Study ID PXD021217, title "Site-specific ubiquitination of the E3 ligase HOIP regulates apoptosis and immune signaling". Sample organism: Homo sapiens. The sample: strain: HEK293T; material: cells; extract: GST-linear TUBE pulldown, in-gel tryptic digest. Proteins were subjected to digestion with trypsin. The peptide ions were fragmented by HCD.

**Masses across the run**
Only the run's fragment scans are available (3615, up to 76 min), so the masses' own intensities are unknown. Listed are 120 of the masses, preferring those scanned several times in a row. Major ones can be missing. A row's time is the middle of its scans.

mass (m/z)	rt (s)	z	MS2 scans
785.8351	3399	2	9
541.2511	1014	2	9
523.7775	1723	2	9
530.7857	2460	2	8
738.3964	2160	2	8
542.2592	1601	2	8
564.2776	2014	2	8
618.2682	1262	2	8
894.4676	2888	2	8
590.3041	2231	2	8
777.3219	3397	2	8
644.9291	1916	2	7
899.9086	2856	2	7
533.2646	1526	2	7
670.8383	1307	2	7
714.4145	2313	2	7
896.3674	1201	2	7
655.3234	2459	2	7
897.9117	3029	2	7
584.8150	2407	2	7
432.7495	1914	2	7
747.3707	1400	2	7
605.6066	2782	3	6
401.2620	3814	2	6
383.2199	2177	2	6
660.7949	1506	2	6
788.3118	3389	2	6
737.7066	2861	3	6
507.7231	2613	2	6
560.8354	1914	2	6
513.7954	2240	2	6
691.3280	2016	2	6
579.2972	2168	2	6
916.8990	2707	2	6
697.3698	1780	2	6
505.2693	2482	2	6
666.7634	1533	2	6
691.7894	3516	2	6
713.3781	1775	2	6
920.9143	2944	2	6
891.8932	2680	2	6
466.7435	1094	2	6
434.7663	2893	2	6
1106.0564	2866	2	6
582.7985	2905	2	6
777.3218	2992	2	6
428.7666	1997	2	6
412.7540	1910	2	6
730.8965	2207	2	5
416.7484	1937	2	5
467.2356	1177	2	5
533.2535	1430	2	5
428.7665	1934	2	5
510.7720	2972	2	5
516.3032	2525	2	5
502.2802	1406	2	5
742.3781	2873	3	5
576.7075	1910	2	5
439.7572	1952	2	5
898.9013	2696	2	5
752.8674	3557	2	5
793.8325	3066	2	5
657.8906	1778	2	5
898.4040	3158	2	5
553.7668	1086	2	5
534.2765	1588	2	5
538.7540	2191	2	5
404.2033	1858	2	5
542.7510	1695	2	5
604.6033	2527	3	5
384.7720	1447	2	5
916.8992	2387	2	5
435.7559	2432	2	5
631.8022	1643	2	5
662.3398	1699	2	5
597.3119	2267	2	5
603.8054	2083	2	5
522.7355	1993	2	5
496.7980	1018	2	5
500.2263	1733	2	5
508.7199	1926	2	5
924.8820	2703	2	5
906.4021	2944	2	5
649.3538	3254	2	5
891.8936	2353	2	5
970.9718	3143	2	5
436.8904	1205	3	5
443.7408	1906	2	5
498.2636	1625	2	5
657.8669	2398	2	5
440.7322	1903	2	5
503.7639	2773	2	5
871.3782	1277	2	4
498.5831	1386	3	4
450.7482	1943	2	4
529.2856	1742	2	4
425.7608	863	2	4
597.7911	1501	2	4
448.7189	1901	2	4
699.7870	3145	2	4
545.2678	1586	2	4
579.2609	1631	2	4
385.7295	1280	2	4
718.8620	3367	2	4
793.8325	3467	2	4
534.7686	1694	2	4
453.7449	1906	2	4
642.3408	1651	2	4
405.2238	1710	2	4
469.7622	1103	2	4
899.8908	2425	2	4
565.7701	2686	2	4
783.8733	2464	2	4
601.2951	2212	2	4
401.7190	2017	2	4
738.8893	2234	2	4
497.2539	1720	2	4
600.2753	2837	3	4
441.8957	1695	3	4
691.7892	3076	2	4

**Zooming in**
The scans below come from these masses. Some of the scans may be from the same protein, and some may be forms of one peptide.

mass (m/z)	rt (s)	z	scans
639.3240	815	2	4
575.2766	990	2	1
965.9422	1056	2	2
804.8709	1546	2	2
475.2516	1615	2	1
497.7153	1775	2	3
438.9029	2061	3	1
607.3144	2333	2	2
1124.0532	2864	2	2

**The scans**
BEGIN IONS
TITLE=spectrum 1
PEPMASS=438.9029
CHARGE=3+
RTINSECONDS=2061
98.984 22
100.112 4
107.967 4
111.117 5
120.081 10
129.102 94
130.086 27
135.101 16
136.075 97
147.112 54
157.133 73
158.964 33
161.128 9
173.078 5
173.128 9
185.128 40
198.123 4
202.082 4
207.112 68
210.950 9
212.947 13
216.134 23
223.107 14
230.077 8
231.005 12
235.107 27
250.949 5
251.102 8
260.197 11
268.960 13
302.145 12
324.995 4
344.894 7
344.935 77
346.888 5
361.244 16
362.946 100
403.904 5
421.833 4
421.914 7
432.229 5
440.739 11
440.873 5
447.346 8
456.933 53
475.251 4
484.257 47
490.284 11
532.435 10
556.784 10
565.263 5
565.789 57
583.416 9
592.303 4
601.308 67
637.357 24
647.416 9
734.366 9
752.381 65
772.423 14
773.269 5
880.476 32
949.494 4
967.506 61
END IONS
Best match: IAYSKDFETLK (confident, 99%)
Fragment matches: y1 = 147.112; y2 = 260.197; y3 = 361.244; y4 = 490.284; y5 = 637.357; y6 = 752.381; y7 = 880.476; y7(2+) = 440.739; y8 = 967.506; y8(2+) = 484.257; y9(2+) = 565.789; y10(2+) = 601.308; b2 = 185.128; y1-H2O = 129.102; y1-NH3 = 130.086; y6-H2O = 734.366; y7-NH3(2+) = 432.229; y8-H2O = 949.494; y8-H2O(2+) = 475.251; y9-H2O(2+) = 556.784; y10-H2O(2+) = 592.303; a2 = 157.133; int. SK-H2O = 198.123; int. AY-CO = 207.112; int. SK = 216.134; int. YS-CO = 223.107; int. AY = 235.107; int. YS = 251.102; imm F = 120.081; imm Y = 136.075

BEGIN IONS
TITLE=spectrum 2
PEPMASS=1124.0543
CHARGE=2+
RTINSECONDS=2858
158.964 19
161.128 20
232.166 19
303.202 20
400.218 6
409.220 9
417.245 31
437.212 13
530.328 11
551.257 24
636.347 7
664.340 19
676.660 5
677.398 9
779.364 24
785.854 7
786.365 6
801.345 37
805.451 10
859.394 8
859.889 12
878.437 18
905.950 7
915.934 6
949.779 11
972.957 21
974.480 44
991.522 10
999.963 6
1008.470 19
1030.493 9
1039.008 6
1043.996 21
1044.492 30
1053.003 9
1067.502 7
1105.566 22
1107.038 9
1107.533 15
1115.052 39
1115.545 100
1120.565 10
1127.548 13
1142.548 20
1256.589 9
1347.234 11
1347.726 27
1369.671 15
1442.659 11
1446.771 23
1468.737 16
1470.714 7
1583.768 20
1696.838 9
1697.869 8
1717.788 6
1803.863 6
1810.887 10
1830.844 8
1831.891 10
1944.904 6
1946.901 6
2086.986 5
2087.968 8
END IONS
Best match: LGEHNIEVLEGNEQFINAAK plus a sodium ion in place of a proton (+21.982 Da), site not determined (tentative, 40%)
Fragment matches: y14 = 1583.768; y15 = 1696.838; y16 = 1810.887; y16(2+) = 905.950; y17(2+) = 974.480; y18(2+) = 1039.008; y19(2+) = 1067.502; b4 = 437.212; b5 = 551.257; b6 = 664.340; y18-NH3(2+) = 1030.493; a4 = 409.220; a6 = 636.347; precursor-H2O(2+) = 1115.052; precursor-NH3(2+) = 1115.545

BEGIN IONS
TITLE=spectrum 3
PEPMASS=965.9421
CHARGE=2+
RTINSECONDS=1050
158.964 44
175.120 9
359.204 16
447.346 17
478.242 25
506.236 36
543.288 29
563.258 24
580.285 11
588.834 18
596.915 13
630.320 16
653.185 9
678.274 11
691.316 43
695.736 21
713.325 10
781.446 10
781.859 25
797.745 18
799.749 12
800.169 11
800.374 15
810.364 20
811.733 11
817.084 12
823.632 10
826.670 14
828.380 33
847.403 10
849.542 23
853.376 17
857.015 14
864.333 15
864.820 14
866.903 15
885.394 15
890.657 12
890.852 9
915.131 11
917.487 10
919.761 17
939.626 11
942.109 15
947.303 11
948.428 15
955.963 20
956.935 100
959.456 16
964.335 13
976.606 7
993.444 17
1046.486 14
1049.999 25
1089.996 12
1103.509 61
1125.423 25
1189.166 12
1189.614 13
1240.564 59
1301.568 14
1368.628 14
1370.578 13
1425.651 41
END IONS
Best match: (pyro)-QSLGHGQHGSGSGQSPSPSR (confident, 99%)
Fragment matches: y1 = 175.120; y3 = 359.204; y5 = 543.288; y6 = 630.320; y10 = 959.456; y11 = 1046.486; y12 = 1103.509; y13 = 1240.564; y14 = 1368.628; y15 = 1425.651; y15(2+) = 713.325; y16(2+) = 781.859; y17(2+) = 810.364; y18(2+) = 866.903; b5 = 506.236; b6 = 563.258; b7 = 691.316; b8 = 828.380; b9 = 885.394; b14 = 1301.568; b15-H2O = 1370.578; a5 = 478.242; precursor-H2O(2+) = 956.935

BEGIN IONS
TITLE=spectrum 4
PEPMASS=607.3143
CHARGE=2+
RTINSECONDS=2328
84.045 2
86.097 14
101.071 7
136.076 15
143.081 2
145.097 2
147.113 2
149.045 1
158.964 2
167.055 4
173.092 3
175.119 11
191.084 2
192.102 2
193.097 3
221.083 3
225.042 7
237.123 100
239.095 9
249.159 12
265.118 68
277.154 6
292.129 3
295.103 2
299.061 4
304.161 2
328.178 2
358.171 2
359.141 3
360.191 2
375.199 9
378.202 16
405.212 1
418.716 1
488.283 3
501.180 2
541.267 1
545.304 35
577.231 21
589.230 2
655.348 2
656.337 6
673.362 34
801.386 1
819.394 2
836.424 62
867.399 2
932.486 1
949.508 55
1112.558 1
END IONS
Best match: unassigned

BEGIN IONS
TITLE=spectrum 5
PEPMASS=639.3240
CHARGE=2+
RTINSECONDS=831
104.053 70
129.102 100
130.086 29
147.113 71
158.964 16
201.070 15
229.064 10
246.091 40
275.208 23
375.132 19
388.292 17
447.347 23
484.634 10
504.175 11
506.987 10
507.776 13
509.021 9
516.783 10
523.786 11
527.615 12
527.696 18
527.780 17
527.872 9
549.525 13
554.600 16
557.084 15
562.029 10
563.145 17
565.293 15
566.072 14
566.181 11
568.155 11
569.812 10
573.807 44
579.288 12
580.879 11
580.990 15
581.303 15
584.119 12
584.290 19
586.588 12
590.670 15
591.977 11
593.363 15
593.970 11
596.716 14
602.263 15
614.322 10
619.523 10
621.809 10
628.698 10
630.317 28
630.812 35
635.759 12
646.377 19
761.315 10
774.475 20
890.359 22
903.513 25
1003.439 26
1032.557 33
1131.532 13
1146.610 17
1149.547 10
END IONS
Best match: MNEEKEELKK (confident, 99%)
Fragment matches: y1 = 147.113; y2 = 275.208; y3 = 388.292; y5 = 646.377; y6 = 774.475; y7 = 903.513; y8 = 1032.557; y8(2+) = 516.783; y9 = 1146.610; y9(2+) = 573.807; b2 = 246.091; b3 = 375.132; b4 = 504.175; b6 = 761.315; b7 = 890.359; b8 = 1003.439; b9 = 1131.532; y1-H2O = 129.102; y1-NH3 = 130.086; y8-H2O(2+) = 507.776; y9-NH3(2+) = 565.293; b2-NH3 = 229.064; precursor-H2O(2+) = 630.317; precursor-NH3(2+) = 630.812; imm M = 104.053

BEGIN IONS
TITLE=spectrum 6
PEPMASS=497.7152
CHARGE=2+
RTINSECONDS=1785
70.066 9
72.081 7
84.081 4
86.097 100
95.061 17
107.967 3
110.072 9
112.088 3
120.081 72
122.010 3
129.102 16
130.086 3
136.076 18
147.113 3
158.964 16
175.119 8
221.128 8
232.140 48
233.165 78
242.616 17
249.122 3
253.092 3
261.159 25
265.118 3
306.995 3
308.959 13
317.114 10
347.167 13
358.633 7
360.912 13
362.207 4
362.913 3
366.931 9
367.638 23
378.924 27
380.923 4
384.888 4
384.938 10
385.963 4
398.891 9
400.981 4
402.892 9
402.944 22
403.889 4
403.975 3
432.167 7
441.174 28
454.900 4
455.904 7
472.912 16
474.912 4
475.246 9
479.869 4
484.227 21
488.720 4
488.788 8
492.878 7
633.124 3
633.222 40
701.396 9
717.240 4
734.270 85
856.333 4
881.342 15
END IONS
Best match: FLTC[+45.9877]GHDR (leaning, 80%)
Fragment matches: y1 = 175.119; y4 = 484.227; y4(2+) = 242.616; y5 = 633.222; y5(2+) = 317.114; y6 = 734.270; y6(2+) = 367.638; b2 = 261.159; b3 = 362.207; y6-NH3 = 717.240; y6-H2O(2+) = 358.633; a2 = 233.165; int. HD = 253.092; imm L/I = 86.097; imm H = 110.072; imm R-NH3 = 112.088; imm F = 120.081

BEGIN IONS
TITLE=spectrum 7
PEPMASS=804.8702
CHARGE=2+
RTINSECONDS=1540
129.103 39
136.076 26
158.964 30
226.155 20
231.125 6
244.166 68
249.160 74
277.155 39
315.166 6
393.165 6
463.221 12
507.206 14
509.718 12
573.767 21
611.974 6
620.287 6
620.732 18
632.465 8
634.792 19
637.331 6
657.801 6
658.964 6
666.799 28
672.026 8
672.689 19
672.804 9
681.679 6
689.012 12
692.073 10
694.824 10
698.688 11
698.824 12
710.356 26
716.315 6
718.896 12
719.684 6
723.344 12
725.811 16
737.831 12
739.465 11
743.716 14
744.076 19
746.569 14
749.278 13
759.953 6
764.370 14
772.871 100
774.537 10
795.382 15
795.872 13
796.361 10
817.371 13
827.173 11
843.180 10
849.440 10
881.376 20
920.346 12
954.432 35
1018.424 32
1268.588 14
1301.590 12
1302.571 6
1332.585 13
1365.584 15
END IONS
Best match: YIADKHNM[+15.9949]LGGC[+45.9877]PK (fairly confident, 90%)
Fragment matches: y2 = 244.166; y3 = 393.165; y5 = 507.206; y6 = 620.287; y8 = 881.376; y9 = 1018.424; y9(2+) = 509.718; y10(2+) = 573.767; y12 = 1332.585; y12(2+) = 666.799; y13(2+) = 723.344; b2 = 277.155; b4 = 463.221; b12 = 1365.584; y1-H2O = 129.103; y2-H2O = 226.155; y8-CH4SO = 817.371; y9-CH4SO = 954.432; y12-CH4SO = 1268.588; y12-H2O(2+) = 657.801; b6-H2O = 710.356; a2 = 249.160; precursor-CH4SO(2+) = 772.871; precursor-H2O(2+) = 795.872; precursor-NH3(2+) = 796.361; int. ADK = 315.166; imm Y = 136.076

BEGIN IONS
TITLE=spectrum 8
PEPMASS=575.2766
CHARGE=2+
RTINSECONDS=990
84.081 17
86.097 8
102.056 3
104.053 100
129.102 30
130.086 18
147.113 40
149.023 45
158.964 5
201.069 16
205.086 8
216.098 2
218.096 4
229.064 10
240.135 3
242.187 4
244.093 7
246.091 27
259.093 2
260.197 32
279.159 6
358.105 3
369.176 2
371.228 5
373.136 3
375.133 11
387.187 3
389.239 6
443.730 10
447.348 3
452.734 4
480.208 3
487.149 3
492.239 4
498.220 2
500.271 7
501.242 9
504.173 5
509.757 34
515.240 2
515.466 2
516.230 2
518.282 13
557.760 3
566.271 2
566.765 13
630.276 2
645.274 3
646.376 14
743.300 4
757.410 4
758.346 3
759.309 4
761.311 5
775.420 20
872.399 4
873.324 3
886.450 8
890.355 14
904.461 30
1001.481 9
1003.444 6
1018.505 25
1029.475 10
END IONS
Relative to scan 5, the neutral mass is about 128.09 Da lighter. Recurring here: scan 5's b2, b3, b4, b6, b7, b8 and y1. Moved by the same mass: scan 5's y3 to 260.197 (y2 here), y5 to 518.282 (y4 here), y6 to 646.376 (y5 here), y7 to 775.420 (y6 here), y8 to 904.461 (y7 here).
Best match: MNEEKEELK (confident, 99%)
Fragment matches: y1 = 147.113; y2 = 260.197; y3 = 389.239; y4 = 518.282; y5 = 646.376; y6 = 775.420; y7 = 904.461; y7(2+) = 452.734; y8 = 1018.505; y8(2+) = 509.757; b2 = 246.091; b3 = 375.133; b4 = 504.173; b6 = 761.311; b7 = 890.355; b8 = 1003.444; y1-H2O = 129.102; y1-NH3 = 130.086; y2-H2O = 242.187; y3-H2O = 371.228; y4-H2O = 500.271; y6-H2O = 757.410; y7-H2O = 886.450; y7-H2O(2+) = 443.730; y8-NH3 = 1001.481; y8-NH3(2+) = 501.242; b2-NH3 = 229.064; b3-NH3 = 358.105; b4-NH3 = 487.149; b6-H2O = 743.300; b7-NH3 = 873.324; a2 = 218.096; precursor-H2O(2+) = 566.271; precursor-NH3(2+) = 566.765; int. NE-CO = 216.098; int. NE = 244.093; int. EE = 259.093; int. EEK-H2O = 369.176; int. NEE = 373.136; int. EEK = 387.187; int. EEKE = 516.230; imm K-NH3 = 84.081; imm L/I = 86.097; imm E = 102.056; imm M = 104.053

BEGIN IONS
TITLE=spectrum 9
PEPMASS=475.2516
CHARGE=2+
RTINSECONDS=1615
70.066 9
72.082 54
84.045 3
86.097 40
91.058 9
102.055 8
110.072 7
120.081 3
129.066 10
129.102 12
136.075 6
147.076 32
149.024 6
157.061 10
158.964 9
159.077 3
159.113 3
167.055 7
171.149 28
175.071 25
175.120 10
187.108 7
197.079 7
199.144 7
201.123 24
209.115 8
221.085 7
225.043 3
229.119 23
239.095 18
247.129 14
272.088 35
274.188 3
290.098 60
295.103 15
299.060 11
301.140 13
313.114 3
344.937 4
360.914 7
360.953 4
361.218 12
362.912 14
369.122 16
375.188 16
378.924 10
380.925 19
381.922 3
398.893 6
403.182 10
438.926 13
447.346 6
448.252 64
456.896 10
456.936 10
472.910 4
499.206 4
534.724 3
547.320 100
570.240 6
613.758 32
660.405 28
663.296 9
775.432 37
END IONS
Best match: SSDIVSSVR (confident, 99%)
Fragment matches: y1 = 175.120; y2 = 274.188; y3 = 361.218; y4 = 448.252; y5 = 547.320; y6 = 660.405; y7 = 775.432; b2 = 175.071; b3 = 290.098; b4 = 403.182; b2-H2O = 157.061; b3-H2O = 272.088; a2 = 147.076; a4 = 375.188; int. VS-CO = 159.113; int. VS = 187.108; int. DI-CO = 201.123; int. DI = 229.119; imm V = 72.082; imm L/I = 86.097

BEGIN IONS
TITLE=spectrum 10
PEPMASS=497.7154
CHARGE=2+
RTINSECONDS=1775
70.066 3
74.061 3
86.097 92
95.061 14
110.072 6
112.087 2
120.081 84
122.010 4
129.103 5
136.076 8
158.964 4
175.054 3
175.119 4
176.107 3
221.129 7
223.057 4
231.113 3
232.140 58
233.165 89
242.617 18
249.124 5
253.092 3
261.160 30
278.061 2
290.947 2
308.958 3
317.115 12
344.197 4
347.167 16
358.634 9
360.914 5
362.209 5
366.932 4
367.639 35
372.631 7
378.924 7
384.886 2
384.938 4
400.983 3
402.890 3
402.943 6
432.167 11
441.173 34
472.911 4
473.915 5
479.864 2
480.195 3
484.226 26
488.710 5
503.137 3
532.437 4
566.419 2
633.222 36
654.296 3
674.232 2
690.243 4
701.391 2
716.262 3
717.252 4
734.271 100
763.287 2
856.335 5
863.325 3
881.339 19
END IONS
Best match: LFTC[+45.9877]GHDR (tentative, 40%); else FLTC[+45.9877]GHDR (doubtful, 35%)
Fragment matches for the leading candidate: y1 = 175.119; y4 = 484.226; y4(2+) = 242.617; y5 = 633.222; y5(2+) = 317.115; y6 = 734.271; y6(2+) = 367.639; y7 = 881.339; y7(2+) = 441.173; b2 = 261.160; b3 = 362.209; y6-H2O = 716.262; y6-H2O(2+) = 358.634; y7-H2O = 863.325; y7-H2O(2+) = 432.167; b3-H2O = 344.197; a2 = 233.165; precursor-H2O(2+) = 488.710; int. FT-CO = 221.129; int. FT-H2O = 231.113; int. FT = 249.124; int. HD = 253.092; imm T = 74.061; imm L/I = 86.097; imm H = 110.072; imm R-NH3 = 112.087; imm F = 120.081

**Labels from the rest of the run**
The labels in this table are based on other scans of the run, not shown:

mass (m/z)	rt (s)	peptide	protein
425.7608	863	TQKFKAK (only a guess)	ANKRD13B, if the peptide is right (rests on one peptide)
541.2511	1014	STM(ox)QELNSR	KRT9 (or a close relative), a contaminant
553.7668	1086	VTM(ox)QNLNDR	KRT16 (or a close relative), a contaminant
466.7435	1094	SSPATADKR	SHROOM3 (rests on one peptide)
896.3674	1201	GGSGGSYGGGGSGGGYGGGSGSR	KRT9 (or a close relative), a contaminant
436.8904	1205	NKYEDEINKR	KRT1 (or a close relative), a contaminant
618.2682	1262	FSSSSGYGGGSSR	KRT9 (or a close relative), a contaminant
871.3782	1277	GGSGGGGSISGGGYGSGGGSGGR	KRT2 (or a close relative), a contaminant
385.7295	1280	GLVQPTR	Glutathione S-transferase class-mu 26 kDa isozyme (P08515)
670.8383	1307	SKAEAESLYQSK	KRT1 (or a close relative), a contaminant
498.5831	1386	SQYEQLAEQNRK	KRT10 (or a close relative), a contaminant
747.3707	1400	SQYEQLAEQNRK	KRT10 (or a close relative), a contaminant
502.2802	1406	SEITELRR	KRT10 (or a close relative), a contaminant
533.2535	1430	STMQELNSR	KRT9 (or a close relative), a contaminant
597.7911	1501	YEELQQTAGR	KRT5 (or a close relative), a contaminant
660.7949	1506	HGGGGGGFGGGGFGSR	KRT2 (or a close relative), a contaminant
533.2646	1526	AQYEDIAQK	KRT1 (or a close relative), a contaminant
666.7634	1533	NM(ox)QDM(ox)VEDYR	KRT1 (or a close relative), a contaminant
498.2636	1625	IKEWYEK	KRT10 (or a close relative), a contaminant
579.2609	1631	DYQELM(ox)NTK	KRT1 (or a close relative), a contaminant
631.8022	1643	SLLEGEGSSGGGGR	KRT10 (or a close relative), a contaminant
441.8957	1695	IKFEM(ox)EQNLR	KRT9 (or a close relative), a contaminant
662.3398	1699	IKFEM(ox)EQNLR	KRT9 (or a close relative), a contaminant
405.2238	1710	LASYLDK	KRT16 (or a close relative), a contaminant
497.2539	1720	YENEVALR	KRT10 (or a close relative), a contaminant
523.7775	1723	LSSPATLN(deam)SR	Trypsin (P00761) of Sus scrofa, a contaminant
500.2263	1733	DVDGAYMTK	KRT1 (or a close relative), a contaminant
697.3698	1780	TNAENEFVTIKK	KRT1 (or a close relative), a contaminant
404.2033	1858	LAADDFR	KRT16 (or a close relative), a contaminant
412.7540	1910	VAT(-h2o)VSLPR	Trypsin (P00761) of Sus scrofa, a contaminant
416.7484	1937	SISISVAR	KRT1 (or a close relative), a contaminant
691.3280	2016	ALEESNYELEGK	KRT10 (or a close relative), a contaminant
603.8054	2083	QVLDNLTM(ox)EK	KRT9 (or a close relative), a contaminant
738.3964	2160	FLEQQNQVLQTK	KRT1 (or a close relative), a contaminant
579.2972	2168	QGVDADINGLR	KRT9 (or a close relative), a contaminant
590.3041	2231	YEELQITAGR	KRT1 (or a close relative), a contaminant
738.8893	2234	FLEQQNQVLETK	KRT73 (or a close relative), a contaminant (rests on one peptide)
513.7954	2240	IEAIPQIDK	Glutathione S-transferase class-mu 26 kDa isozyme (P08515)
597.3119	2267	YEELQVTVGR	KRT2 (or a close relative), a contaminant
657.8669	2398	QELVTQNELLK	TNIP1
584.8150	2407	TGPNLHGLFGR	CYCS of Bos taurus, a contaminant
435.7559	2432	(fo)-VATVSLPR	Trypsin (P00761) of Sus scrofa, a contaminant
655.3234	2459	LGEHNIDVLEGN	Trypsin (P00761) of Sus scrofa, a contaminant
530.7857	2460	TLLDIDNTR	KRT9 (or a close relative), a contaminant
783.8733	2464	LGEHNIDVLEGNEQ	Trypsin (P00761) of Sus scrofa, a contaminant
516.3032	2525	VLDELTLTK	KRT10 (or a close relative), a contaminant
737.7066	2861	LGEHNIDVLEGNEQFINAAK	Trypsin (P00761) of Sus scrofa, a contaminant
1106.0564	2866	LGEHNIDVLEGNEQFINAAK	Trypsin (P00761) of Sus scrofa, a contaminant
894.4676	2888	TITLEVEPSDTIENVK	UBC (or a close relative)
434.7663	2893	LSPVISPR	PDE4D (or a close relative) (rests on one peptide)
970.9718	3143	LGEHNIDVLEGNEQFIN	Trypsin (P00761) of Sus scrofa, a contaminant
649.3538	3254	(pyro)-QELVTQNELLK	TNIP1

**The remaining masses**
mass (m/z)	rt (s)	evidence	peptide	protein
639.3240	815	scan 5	MNEEKEELKK	TNIP1
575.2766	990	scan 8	MNEEKEELK	TNIP1
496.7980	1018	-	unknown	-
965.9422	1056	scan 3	(pyro)-QSLGHGQHGSGSGQSPSPSR	HRNR, a contaminant
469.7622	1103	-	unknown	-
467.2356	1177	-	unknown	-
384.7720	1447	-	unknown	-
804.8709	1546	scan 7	YIADKHNM[+15.9949]LGGC[+45.9877]PK	Glutathione S-transferase class-mu 26 kDa isozyme (P08515)
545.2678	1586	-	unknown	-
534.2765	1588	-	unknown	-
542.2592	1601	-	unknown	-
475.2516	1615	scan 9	SSDIVSSVR	GAPVD1
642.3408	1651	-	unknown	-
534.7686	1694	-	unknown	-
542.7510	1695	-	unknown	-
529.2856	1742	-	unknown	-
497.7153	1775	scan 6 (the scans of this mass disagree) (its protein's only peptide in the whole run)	FLTC[+45.9877]GHDR (uncertain)	EML3, if the peptide is right (rests on one peptide)
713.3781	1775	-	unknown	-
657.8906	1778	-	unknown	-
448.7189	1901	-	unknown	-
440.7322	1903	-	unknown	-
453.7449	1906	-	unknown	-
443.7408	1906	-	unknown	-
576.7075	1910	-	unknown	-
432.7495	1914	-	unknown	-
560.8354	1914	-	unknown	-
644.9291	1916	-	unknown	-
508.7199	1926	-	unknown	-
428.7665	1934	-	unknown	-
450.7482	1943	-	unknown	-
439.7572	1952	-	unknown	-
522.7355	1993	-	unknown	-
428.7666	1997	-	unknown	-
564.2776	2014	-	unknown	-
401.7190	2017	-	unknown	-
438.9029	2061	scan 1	IAYSKDFETLK	Glutathione S-transferase class-mu 26 kDa isozyme (P08515)
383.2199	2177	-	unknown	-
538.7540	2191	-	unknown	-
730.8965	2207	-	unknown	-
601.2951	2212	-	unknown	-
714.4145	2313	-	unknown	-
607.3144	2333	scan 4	unknown	-
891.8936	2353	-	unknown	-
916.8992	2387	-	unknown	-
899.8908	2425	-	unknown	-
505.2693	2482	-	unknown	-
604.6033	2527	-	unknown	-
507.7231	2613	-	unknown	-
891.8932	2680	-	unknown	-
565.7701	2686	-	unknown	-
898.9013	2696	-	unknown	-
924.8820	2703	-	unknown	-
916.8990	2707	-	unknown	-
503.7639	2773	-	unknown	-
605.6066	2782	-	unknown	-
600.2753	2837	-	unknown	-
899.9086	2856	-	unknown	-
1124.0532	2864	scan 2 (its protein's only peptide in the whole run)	LGEHNIEVLEGNEQFINAAK with a sodium ion in place of a proton (+21.982 Da); the site is not settled (only a guess)	PRSS1 (or a close relative), if the peptide is right (rests on one peptide)
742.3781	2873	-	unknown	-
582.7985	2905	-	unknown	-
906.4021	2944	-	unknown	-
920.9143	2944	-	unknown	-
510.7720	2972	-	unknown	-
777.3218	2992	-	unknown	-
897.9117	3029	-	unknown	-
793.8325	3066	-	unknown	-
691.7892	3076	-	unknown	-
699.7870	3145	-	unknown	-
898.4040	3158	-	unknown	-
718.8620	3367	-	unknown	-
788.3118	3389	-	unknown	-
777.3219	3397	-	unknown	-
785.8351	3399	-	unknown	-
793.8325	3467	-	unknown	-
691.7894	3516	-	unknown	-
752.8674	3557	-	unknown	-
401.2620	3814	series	likely an ethoxylated polymer, in a series 44.026 Da apart in neutral mass	-

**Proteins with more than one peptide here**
- Scans 1 and 7: 2 peptides of Glutathione S-transferase class-mu 26 kDa isozyme (P08515, Schistosoma japonicum). These scans cover residues 74-87 and 109-119 of its 218 residues.
- Scans 5 and 8: 2 peptides of TNFAIP3-interacting protein 1 (TNIP1, Q15025). These scans cover residues 483-492 of its 636 residues.